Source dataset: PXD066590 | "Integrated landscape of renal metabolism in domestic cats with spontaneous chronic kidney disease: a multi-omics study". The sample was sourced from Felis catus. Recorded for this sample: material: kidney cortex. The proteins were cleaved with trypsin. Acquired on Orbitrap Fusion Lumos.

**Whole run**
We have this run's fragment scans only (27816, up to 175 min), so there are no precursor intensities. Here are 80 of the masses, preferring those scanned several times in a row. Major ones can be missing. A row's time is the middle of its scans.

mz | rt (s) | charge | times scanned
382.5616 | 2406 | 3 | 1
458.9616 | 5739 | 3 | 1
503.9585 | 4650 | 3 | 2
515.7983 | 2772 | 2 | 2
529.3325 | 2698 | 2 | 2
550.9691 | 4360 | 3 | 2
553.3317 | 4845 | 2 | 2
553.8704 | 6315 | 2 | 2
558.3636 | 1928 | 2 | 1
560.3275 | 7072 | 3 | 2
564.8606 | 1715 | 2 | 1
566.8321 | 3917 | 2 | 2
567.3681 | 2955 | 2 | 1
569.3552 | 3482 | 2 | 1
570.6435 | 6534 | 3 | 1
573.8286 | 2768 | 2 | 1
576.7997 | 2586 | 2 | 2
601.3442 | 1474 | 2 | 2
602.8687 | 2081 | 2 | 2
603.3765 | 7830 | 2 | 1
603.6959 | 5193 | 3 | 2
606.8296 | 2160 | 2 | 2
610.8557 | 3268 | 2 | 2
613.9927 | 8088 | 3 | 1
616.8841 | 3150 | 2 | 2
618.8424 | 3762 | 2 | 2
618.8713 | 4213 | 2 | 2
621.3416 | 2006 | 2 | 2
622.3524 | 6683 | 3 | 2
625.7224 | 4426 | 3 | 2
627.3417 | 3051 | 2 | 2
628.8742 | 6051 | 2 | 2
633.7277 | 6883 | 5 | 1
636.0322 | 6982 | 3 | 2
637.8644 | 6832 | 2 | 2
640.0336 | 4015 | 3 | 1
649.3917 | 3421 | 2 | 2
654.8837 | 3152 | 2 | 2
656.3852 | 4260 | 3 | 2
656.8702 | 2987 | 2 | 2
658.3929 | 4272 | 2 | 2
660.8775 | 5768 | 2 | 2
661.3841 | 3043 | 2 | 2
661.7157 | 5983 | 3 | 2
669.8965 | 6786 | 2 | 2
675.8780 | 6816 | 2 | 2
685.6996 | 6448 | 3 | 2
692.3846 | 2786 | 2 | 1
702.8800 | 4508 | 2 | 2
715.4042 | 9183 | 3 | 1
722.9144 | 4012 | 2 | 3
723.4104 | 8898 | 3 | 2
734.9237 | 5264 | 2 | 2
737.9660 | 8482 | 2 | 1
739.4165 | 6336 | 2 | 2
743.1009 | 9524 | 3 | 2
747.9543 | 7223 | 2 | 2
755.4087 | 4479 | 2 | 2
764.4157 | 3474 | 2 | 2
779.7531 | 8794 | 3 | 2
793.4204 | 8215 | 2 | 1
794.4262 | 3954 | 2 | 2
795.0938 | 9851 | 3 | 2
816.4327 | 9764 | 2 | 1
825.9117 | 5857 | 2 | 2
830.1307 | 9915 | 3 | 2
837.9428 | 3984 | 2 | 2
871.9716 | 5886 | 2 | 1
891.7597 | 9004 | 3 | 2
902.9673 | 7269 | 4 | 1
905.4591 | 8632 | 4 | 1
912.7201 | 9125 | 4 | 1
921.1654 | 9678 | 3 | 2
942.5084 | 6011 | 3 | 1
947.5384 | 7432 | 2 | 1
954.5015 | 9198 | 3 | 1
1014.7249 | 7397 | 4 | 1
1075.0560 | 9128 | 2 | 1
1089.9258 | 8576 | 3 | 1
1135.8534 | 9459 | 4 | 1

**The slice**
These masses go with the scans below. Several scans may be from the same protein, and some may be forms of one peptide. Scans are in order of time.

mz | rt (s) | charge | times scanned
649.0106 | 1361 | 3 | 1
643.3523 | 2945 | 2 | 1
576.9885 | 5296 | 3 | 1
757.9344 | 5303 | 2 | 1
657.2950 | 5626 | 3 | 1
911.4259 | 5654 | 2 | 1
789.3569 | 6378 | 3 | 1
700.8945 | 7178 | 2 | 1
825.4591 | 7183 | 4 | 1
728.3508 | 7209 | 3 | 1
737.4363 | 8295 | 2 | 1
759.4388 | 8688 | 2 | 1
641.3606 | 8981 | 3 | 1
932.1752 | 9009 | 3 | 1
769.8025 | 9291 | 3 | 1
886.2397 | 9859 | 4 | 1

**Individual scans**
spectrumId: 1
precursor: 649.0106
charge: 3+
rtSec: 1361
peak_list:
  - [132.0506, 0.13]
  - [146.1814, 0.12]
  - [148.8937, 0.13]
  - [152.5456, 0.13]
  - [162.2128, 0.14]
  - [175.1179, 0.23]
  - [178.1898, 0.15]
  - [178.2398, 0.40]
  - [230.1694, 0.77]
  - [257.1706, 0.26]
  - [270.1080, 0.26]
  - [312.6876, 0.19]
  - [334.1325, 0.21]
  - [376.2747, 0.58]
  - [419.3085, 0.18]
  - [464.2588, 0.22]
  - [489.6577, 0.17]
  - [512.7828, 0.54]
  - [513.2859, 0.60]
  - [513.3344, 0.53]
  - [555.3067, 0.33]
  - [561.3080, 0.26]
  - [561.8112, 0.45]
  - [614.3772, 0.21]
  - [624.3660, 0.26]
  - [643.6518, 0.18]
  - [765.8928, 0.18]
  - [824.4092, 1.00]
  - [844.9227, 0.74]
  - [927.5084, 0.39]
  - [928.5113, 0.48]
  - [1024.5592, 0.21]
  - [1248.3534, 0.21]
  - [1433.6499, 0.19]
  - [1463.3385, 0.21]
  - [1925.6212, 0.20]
Possible sequences: {"(tmt)-GGGPGPGDPPPSETHK(tmt)": "90%"}
Explained peaks:
- y1, 376.2747
- y2, 513.3344
- y2++, 257.1706
- y3, 614.3772
- y6, 927.5084
- y6++, 464.2588
- y7, 1024.5592
- y7++, 512.7828
- y8++, 561.3080
- b5, 555.3067
- b8, 824.4092
- int(PGD), 270.1080
- tag ion, 230.1694
- y7++ isotope, 513.2859

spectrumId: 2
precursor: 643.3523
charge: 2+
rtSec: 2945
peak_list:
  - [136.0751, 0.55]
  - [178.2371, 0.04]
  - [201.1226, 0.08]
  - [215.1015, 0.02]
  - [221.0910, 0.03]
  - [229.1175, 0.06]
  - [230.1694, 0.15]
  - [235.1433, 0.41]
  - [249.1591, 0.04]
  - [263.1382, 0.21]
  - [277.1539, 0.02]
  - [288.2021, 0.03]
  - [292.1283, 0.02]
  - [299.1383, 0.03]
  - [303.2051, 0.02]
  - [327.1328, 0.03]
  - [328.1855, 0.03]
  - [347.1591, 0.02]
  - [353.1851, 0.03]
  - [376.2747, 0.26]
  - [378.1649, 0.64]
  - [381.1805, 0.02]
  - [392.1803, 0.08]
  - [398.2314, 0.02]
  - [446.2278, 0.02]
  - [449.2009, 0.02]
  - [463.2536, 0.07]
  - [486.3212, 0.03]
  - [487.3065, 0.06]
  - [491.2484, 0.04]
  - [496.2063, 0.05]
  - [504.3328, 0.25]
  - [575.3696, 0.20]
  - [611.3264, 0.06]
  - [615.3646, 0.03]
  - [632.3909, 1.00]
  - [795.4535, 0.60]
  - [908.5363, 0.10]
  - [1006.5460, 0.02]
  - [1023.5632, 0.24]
Possible sequences: {"YVDLYGAQK(tmt)": "99%"}
Explained peaks:
- y1, 376.2747
- y2, 504.3328
- y3, 575.3696
- y4, 632.3909
- y5, 795.4535
- y5++, 398.2314
- y6, 908.5363
- y7, 1023.5632
- b2, 263.1382
- b3, 378.1649
- b4, 491.2484
- y2-H2O, 486.3212
- y2-NH3, 487.3065
- y4-NH3, 615.3646
- y7-NH3, 1006.5460
- a2, 235.1433
- a4, 463.2536
- int(DL-CO), 201.1226
- int(VD), 215.1015
- int(YG), 221.0910
- int(DL), 229.1175
- int(LY-CO), 249.1591
- int(LY), 277.1539
- int(YGA), 292.1283
- int(VDL), 328.1855
- int(DLY), 392.1803
- int(DLYG), 449.2009
- imm(Y), 136.0751
- tag ion, 230.1694

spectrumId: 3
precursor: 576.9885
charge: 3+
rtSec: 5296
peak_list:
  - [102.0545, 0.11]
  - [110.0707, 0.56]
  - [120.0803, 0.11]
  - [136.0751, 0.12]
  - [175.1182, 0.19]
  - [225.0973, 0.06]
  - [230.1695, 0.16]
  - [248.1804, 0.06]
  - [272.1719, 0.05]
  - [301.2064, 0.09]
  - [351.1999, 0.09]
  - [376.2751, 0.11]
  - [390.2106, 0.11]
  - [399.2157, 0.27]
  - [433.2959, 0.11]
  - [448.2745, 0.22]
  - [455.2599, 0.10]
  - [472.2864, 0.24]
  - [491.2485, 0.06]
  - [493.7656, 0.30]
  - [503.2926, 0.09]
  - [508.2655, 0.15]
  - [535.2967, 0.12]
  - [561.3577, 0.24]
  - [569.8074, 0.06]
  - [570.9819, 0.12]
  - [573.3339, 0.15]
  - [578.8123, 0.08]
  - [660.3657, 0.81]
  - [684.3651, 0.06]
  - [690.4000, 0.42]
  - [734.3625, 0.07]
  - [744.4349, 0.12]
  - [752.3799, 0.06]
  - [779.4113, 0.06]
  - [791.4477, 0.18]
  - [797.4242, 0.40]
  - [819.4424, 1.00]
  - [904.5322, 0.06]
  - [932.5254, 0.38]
Possible sequences: {"(tmt)-AFIEEIHSTPSLR": "99%"}
Explained peaks:
- y1, 175.1182
- y4, 472.2864
- y5, 573.3339
- y6, 660.3657
- y7, 797.4242
- y7++, 399.2157
- b1, 301.2064
- b2, 448.2745
- b3, 561.3577
- b4, 690.4000
- b5, 819.4424
- b6, 932.5254
- b7++, 535.2967
- b8++, 578.8123
- y4-NH3, 455.2599
- y7-H2O, 779.4113
- y7-H2O++, 390.2106
- b8-H2O++, 569.8074
- a5, 791.4477
- a6, 904.5322
- parent-H2O+++, 570.9819
- int(HS), 225.0973
- imm(E), 102.0545
- imm(H), 110.0707
- imm(F), 120.0803
- tag ion, 230.1695

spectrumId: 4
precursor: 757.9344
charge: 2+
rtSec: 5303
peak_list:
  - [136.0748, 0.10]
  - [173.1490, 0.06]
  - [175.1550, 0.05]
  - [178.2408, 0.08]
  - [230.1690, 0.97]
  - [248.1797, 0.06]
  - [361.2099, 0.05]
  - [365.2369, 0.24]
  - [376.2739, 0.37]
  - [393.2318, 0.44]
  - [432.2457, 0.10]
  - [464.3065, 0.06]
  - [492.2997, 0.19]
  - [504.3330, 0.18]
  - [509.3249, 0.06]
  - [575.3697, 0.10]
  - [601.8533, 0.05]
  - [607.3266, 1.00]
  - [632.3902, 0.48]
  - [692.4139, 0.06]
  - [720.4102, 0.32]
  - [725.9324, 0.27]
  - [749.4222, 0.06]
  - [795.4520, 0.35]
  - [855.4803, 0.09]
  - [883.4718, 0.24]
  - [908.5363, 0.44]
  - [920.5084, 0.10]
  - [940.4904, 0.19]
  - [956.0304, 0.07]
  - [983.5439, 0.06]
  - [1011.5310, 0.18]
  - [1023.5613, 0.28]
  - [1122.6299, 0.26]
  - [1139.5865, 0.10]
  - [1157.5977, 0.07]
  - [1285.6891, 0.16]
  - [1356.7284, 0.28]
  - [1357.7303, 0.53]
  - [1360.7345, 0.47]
Compared with scan 2, this peptide measures about 229.16 Da heavier. Recurring here: scan 2's y1, y2, y3, y4, y5, y6 and y7. Moved by the same mass: that scan's b2 to 492.2997, b3 to 607.3266, b4 to 720.4102.
Possible sequences: {"(tmt)-YVDLYGAQK(tmt)": "99%"}
Explained peaks:
- y1, 376.2739
- y2, 504.3330
- y3, 575.3697
- y4, 632.3902
- y5, 795.4520
- y6, 908.5363
- y7, 1023.5613
- y8, 1122.6299
- b1, 393.2318
- b2, 492.2997
- b3, 607.3266
- b4, 720.4102
- b5, 883.4718
- b6, 940.4904
- b7, 1011.5310
- b8, 1139.5865
- a1, 365.2369
- a2, 464.3065
- a4, 692.4139
- a5, 855.4803
- parent-NH3++, 749.4222
- imm(Y), 136.0748
- tag ion, 230.1690

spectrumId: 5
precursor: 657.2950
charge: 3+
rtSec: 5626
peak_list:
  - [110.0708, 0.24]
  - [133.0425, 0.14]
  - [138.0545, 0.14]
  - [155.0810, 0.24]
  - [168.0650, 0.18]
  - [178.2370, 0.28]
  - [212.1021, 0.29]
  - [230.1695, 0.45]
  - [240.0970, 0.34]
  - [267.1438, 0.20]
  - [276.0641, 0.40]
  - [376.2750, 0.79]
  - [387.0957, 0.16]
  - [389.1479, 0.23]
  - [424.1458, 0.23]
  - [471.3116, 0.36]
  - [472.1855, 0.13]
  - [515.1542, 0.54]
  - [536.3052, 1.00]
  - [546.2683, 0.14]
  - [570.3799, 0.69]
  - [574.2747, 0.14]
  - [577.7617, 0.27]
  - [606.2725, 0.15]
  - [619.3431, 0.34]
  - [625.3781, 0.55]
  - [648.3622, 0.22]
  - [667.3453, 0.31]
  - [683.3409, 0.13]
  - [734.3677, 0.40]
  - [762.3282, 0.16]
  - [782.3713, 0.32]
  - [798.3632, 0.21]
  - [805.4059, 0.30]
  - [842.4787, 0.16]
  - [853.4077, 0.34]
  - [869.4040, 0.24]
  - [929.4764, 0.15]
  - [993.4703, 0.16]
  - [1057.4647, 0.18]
Possible sequences: {"EQC(cam)DLLGPGM(ox)ADMC(cam)K(tmt)": "55%", "EQC(cam)DLLGPGMADM(ox)C(cam)K(tmt)": "40%"}
Explained peaks under the best match:
- y1, 376.2750
- y2, 536.3052
- y3, 667.3453
- y4, 782.3713
- y5, 853.4077
- y7, 1057.4647
- y8++, 577.7617
- y9++, 606.2725
- y7-CH4SO, 993.4703
- y9-CH4SO++, 574.2747
- b2-H2O, 240.0970
- b4-H2O, 515.1542
- int(GPG), 212.1021
- int(C(cam)DL), 389.1479
- imm(C(cam)), 133.0425
- tag ion, 230.1695

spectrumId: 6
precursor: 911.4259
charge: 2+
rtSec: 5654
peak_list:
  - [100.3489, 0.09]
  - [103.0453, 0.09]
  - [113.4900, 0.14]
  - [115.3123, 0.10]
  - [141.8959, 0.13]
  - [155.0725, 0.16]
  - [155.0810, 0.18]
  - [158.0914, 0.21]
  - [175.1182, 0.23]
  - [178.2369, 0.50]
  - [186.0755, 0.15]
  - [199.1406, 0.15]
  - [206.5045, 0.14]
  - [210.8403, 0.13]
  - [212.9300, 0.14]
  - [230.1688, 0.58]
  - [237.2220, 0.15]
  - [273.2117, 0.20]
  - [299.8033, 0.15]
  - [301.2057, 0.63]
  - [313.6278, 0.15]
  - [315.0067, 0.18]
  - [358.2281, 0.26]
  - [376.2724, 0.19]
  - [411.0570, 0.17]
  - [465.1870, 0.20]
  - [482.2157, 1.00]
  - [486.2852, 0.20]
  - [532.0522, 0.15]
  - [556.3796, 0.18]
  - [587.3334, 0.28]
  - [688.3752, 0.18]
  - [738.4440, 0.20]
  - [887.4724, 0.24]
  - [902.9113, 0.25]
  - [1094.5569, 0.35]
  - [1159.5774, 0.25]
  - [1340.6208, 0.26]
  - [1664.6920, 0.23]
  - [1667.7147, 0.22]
Possible sequences: {"(tmt)-AGQTTYSGVMDC(cam)FR": "99%"}
Explained peaks:
- y1, 175.1182
- y3, 482.2157
- b1, 301.2057
- b2, 358.2281
- b3, 486.2852
- b4, 587.3334
- b5, 688.3752
- b9, 1094.5569
- b11, 1340.6208
- y1-NH3, 158.0914
- y3-NH3, 465.1870
- a1, 273.2117
- parent-NH3++, 902.9113
- tag ion, 230.1688

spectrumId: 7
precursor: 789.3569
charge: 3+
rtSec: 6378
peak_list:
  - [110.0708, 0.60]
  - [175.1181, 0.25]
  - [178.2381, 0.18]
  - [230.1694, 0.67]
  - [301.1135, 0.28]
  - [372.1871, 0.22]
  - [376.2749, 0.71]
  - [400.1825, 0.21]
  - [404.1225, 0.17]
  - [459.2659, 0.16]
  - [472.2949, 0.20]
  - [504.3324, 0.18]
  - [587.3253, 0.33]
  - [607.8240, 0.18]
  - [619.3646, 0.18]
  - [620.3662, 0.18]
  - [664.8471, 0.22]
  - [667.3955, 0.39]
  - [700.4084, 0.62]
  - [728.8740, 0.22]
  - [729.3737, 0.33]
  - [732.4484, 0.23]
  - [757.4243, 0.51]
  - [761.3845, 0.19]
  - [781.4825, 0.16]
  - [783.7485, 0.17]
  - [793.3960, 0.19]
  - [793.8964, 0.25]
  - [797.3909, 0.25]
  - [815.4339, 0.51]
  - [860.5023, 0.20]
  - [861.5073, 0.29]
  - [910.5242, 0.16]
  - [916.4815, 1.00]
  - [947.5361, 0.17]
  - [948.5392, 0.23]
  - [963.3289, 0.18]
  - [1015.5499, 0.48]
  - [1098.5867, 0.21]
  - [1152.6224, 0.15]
Possible sequences: {"AGGDVC(cam)QDC(cam)IQM(ox)VTDIQNAVR": "99%"}
Explained peaks:
- y1, 175.1181
- y4, 459.2659
- y5, 587.3253
- y6, 700.4084
- y7, 815.4339
- y8, 916.4815
- y9, 1015.5499
- b4, 301.1135
- b5, 400.1825
- b9, 963.3289
- y10-CH4SO, 1098.5867
- a5, 372.1871
- int(C(cam)QD), 404.1225

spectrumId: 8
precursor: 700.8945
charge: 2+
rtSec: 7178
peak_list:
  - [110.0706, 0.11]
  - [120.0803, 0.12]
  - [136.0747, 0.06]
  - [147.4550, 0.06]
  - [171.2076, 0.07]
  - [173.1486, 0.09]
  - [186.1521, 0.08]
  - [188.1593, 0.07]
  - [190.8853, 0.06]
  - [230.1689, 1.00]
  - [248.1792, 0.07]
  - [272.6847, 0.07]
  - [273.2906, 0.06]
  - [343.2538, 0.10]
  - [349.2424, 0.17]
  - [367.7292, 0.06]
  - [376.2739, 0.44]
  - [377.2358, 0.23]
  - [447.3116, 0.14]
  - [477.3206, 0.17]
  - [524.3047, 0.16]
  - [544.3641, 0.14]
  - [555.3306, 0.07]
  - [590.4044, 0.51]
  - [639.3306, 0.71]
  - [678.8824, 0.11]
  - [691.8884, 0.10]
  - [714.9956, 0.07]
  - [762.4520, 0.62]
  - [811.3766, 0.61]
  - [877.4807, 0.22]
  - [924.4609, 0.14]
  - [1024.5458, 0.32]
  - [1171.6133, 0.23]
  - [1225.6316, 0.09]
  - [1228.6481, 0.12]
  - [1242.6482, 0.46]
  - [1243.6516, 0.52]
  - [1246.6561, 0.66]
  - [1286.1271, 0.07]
Possible sequences: {"(tmt)-FFDGDLTK(tmt)": "99%"}
Explained peaks:
- y1, 376.2739
- y2, 477.3206
- y3, 590.4044
- y5, 762.4520
- y6, 877.4807
- y7, 1024.5458
- b1, 377.2358
- b2, 524.3047
- b3, 639.3306
- b5, 811.3766
- b6, 924.4609
- a1, 349.2424
- parent-H2O++, 691.8884
- imm(F), 120.0803
- tag ion, 230.1689

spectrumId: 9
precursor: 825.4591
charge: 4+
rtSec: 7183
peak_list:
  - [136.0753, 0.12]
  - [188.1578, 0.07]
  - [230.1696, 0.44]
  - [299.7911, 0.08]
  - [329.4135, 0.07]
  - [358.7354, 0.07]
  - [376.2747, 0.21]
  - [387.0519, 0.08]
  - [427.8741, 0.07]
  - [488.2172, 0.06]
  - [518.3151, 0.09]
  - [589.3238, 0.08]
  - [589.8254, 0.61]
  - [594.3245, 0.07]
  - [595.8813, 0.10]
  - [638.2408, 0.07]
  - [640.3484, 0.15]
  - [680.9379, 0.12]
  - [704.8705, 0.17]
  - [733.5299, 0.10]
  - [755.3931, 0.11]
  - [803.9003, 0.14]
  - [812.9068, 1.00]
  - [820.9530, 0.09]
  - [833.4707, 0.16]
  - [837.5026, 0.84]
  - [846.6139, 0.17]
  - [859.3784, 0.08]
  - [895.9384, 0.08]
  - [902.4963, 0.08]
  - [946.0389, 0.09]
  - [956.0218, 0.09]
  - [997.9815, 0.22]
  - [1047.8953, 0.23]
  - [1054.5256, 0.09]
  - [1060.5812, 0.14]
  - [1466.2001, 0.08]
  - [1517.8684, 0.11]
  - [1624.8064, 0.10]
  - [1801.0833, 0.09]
Possible sequences: unidentified

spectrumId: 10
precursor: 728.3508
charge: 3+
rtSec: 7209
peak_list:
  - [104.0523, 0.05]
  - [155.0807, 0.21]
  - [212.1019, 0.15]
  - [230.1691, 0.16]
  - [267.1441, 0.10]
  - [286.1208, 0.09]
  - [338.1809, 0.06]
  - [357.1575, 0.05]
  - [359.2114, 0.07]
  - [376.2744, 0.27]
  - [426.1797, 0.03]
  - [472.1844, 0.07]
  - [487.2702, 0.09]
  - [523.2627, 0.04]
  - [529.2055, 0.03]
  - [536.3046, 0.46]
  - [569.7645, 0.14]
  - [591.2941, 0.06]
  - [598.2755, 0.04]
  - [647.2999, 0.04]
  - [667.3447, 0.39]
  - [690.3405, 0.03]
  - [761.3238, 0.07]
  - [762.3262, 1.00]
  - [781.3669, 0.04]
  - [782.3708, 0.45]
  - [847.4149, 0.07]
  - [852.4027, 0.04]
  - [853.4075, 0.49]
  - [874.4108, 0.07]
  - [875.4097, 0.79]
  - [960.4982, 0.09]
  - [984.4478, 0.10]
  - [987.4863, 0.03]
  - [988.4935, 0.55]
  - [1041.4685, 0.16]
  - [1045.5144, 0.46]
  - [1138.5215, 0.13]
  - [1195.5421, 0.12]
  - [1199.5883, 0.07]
Possible sequences: {"(tmt)-EQC(cam)DLLGPGMADMC(cam)K(tmt)": "99%"}
Explained peaks:
- y1, 376.2744
- y2, 536.3046
- y3, 667.3447
- y4, 782.3708
- y5, 853.4075
- y6, 984.4478
- y7, 1041.4685
- y8, 1138.5215
- y8++, 569.7645
- y9, 1195.5421
- y9++, 598.2755
- b1, 359.2114
- b2, 487.2702
- b3, 647.2999
- b4, 762.3262
- b5, 875.4097
- b6, 988.4935
- b7, 1045.5144
- b9, 1199.5883
- a5, 847.4149
- a6, 960.4982
- int(GP), 155.0807
- int(GPG), 212.1019
- int(PGM), 286.1208
- int(PGMA), 357.1575
- int(PGMAD), 472.1844
- imm(M), 104.0523
- tag ion, 230.1691

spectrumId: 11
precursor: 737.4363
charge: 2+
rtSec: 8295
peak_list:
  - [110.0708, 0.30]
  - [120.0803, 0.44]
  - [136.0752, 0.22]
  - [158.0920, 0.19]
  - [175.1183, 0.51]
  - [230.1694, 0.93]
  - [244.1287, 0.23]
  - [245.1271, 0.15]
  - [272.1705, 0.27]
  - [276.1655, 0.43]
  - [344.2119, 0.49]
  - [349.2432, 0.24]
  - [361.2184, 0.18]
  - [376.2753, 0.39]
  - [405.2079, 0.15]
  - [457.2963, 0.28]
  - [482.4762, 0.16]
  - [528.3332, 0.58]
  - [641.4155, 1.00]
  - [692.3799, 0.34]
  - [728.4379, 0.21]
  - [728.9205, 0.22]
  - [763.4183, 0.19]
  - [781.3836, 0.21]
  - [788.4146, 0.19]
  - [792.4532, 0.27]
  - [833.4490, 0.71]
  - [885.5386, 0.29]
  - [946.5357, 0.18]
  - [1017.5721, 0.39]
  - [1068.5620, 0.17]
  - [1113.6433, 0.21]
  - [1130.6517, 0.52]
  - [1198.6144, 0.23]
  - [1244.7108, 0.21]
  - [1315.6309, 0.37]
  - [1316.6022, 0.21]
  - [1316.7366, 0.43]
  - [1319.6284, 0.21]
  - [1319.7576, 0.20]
Possible sequences: {"(tmt)-NLALPFVEVSR": "99%"}
Explained peaks:
- y1, 175.1183
- y3, 361.2184
- y7, 833.4490
- y8, 946.5357
- y9, 1017.5721
- y10, 1130.6517
- b1, 344.2119
- b2, 457.2963
- b3, 528.3332
- b4, 641.4155
- b6, 885.5386
- b8, 1113.6433
- y1-NH3, 158.0920
- y2-NH3, 245.1271
- parent-NH3++, 728.9205
- imm(F), 120.0803
- tag ion, 230.1694

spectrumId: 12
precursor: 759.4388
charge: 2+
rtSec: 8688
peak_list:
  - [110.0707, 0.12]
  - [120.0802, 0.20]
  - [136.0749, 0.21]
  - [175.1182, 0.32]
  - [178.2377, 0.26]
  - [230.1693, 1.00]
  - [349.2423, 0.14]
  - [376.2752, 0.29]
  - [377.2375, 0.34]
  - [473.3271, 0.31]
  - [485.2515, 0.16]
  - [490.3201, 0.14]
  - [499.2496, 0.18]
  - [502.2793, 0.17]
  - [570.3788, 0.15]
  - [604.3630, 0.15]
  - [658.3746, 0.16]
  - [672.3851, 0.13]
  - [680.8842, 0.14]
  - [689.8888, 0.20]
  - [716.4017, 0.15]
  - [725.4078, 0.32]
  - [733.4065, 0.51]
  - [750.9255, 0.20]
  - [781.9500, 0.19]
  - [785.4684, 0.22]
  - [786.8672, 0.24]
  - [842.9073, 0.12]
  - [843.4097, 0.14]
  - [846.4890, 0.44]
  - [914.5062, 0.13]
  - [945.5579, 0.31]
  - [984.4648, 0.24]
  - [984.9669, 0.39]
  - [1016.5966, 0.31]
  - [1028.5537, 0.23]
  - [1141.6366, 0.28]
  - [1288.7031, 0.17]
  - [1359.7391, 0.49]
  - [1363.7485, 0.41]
Possible sequences: {"(tmt)-FLNEIVAPVMR": "99%"}
Explained peaks:
- y1, 175.1182
- y4, 502.2793
- y6, 672.3851
- y7, 785.4684
- y8, 914.5062
- y9, 1028.5537
- y10, 1141.6366
- b1, 377.2375
- b2, 490.3201
- b3, 604.3630
- b4, 733.4065
- b5, 846.4890
- b6, 945.5579
- b7, 1016.5966
- y4-NH3, 485.2515
- a1, 349.2423
- parent-NH3++, 750.9255
- imm(F), 120.0802
- tag ion, 230.1693

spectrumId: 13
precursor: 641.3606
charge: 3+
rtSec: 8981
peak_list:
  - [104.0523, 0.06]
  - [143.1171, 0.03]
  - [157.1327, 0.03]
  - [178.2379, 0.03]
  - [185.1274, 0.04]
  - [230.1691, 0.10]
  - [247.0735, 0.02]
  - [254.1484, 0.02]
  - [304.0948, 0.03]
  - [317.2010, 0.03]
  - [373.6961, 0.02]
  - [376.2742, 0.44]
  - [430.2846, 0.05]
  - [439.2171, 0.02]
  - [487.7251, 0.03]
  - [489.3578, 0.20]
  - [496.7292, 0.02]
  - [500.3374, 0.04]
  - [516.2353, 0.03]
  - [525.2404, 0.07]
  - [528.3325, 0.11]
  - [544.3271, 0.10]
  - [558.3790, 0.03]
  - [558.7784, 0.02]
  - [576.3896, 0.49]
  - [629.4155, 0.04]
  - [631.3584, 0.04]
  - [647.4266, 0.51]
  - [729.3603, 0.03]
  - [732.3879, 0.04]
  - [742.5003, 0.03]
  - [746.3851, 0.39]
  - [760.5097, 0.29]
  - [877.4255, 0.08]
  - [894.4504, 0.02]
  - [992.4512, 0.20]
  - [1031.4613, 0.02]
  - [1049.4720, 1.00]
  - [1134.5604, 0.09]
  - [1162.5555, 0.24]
Possible sequences: {"(tmt)-SLNSDMDGILASLK(tmt)": "99%"}
Explained peaks:
- y1, 376.2742
- y2, 489.3578
- y3, 576.3896
- y4, 647.4266
- y5, 760.5097
- b1, 317.2010
- b2, 430.2846
- b3, 544.3271
- b4, 631.3584
- b5, 746.3851
- b6, 877.4255
- b7, 992.4512
- b8, 1049.4720
- b9, 1162.5555
- y3-H2O, 558.3790
- y4-H2O, 629.4155
- y5-H2O, 742.5003
- b5-NH3, 729.3603
- b8-H2O, 1031.4613
- a9, 1134.5604
- int(LA-CO), 157.1327
- int(LA), 185.1274
- int(DM), 247.0735
- int(MDG), 304.0948
- imm(M), 104.0523
- tag ion, 230.1691

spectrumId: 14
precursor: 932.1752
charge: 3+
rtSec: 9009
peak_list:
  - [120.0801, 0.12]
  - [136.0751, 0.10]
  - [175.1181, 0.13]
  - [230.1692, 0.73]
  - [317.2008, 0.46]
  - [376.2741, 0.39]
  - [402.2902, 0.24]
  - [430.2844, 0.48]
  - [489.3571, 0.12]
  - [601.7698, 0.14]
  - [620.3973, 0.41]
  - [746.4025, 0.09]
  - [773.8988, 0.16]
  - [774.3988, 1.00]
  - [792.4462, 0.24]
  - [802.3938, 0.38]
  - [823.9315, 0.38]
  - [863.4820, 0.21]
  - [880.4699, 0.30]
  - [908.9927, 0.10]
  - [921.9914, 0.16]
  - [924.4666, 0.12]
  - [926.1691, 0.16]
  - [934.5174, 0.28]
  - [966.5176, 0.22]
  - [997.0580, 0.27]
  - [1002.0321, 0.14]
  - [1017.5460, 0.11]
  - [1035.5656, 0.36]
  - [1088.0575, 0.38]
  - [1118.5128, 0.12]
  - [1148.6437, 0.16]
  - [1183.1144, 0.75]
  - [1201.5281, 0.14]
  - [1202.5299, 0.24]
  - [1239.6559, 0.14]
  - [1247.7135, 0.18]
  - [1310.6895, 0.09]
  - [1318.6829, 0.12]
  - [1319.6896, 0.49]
Possible sequences: {"(tmt)-SLPC(cam)DIC(cam)K(tmt)DVITAAGDMLK(tmt)": "99%"}
Explained peaks:
- y1, 376.2741
- y2, 489.3571
- y3, 620.3973
- y5, 792.4462
- y6, 863.4820
- y7, 934.5174
- y8, 1035.5656
- y9, 1148.6437
- y10, 1247.7135
- y14++, 997.0580
- y17++, 1183.1144
- y18++, 1239.6559
- b1, 317.2008
- b2, 430.2844
- b5, 802.3938
- b9++, 774.3988
- b10++, 823.9315
- b11++, 880.4699
- b13++, 966.5176
- b14++, 1002.0321
- b16++, 1088.0575
- y8-H2O, 1017.5460
- b12-H2O++, 921.9914
- a2, 402.2902
- parent-H2O+++, 926.1691
- int(DIC(cam)K(tmt)), 746.4025
- tag ion, 230.1692

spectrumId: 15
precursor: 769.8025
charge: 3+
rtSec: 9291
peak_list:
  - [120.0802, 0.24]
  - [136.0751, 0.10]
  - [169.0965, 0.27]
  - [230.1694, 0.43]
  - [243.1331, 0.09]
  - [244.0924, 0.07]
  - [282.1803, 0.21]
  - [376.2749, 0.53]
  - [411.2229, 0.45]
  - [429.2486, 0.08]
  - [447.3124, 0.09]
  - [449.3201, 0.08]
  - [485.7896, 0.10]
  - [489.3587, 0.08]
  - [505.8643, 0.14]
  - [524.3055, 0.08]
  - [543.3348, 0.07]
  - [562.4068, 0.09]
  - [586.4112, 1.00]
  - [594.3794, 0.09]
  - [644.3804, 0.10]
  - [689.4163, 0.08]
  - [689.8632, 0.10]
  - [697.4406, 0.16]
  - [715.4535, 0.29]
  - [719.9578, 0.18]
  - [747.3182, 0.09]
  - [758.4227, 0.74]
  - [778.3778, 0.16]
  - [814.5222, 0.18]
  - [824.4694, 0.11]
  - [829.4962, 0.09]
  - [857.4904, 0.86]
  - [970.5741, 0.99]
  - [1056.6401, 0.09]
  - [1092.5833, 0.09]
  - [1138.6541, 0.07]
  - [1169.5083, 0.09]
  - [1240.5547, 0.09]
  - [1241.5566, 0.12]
Possible sequences: {"(tmt)-VVSENVIPALELVEPIK(tmt)": "99%"}
Explained peaks:
- y1, 376.2749
- y2, 489.3587
- y3, 586.4112
- y4, 715.4535
- y5, 814.5222
- y7, 1056.6401
- b4, 644.3804
- b5, 758.4227
- b6, 857.4904
- b7, 970.5741
- b9, 1138.6541
- y4-H2O, 697.4406
- a6, 829.4962
- int(PA), 169.0965
- int(LE), 243.1331
- int(EN), 244.0924
- int(IPA), 282.1803
- int(PALE), 411.2229
- int(PALEL), 524.3055
- tag ion, 230.1694

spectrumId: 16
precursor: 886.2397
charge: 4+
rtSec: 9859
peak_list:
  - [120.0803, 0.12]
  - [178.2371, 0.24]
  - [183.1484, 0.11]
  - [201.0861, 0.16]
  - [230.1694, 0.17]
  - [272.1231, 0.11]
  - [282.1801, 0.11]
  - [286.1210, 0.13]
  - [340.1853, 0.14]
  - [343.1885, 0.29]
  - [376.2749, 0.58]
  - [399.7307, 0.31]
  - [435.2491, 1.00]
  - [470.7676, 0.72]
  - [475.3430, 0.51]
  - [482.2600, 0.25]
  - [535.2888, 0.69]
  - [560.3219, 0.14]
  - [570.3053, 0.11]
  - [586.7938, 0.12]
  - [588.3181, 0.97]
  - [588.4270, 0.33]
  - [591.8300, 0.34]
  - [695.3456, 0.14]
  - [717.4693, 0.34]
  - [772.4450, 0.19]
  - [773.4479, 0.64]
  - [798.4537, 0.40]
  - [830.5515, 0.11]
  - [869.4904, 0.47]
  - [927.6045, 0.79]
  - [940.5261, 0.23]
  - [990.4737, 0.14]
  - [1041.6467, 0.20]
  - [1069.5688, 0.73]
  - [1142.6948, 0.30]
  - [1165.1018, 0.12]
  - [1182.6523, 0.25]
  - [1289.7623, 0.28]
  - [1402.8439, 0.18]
Possible sequences: {"(tmt)-DGSVPLAAEILAGGC(cam)AGGSQVIFTNPLEIVK(tmt)": "99%"}
Explained peaks:
- y1, 376.2749
- y2, 475.3430
- y3, 588.4270
- y4, 717.4693
- y5, 830.5515
- y6, 927.6045
- y7, 1041.6467
- y8, 1142.6948
- y9, 1289.7623
- y10, 1402.8439
- b4, 588.3181
- b6, 798.4537
- b7, 869.4904
- b8, 940.5261
- b9, 1069.5688
- b10, 1182.6523
- b4-H2O, 570.3053
- a4, 560.3219
- int(AE), 201.0861
- int(AAE), 272.1231
- int(PLA), 282.1801
- int(PLE), 340.1853
- int(PLAAE), 482.2600
- imm(F), 120.0803
- tag ion, 230.1694

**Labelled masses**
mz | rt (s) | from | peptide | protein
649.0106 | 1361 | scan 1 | (tmt)-GGGPGPGDPPPSETHK(tmt) | RRAS
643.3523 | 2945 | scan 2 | YVDLYGAQK(tmt) | HADHA
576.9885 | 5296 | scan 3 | (tmt)-AFIEEIHSTPSLR | IDO2
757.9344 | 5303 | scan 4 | (tmt)-YVDLYGAQK(tmt) | HADHA
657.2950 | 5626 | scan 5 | EQC(cam)DLLGPGM(ox)ADMC(cam)K(tmt) (site uncertain) | PSAP
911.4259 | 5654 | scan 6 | (tmt)-AGQTTYSGVMDC(cam)FR | SLC25A13
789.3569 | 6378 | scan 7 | AGGDVC(cam)QDC(cam)IQM(ox)VTDIQNAVR | PSAP
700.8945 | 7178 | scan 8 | (tmt)-FFDGDLTK(tmt) | GNPDA1
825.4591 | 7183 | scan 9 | no label | -
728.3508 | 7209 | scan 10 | (tmt)-EQC(cam)DLLGPGMADMC(cam)K(tmt) | PSAP
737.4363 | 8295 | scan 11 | (tmt)-NLALPFVEVSR | IDO2
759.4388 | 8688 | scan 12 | (tmt)-FLNEIVAPVMR | PCYOX1
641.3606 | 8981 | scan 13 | (tmt)-SLNSDMDGILASLK(tmt) | HADHA
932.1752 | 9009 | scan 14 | (tmt)-SLPC(cam)DIC(cam)K(tmt)DVITAAGDMLK(tmt) | PSAP
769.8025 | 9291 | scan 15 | (tmt)-VVSENVIPALELVEPIK(tmt) | PSAP
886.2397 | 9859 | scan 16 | (tmt)-DGSVPLAAEILAGGC(cam)AGGSQVIFTNPLEIVK(tmt) | SLC25A13

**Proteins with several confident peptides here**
- Scans 2, 4 and 13: 2 peptides of enoyl-CoA hydratase (HADHA, A0ABI7XMS2). These scans cover residues 647-660 and 748-756 of its 791 residues.
- Scans 3 and 11: 2 peptides of Indoleamine 2,3-dioxygenase 2 (IDO2, A0ABI7ZW71). These scans cover residues 110-120 and 318-330 of its 419 residues.
- Scans 5, 7, 10, 14 and 15: 4 peptides of Prosaposin (PSAP, A0ABI7YHN0). These scans cover residues 107-125, 240-260, 275-289 and 334-350 of its 571 residues.
- Scans 6 and 16: 2 peptides of EF-hand domain-containing protein (SLC25A13, A0ABI7WB65). These scans cover residues 439-469 and 570-583 of its 691 residues.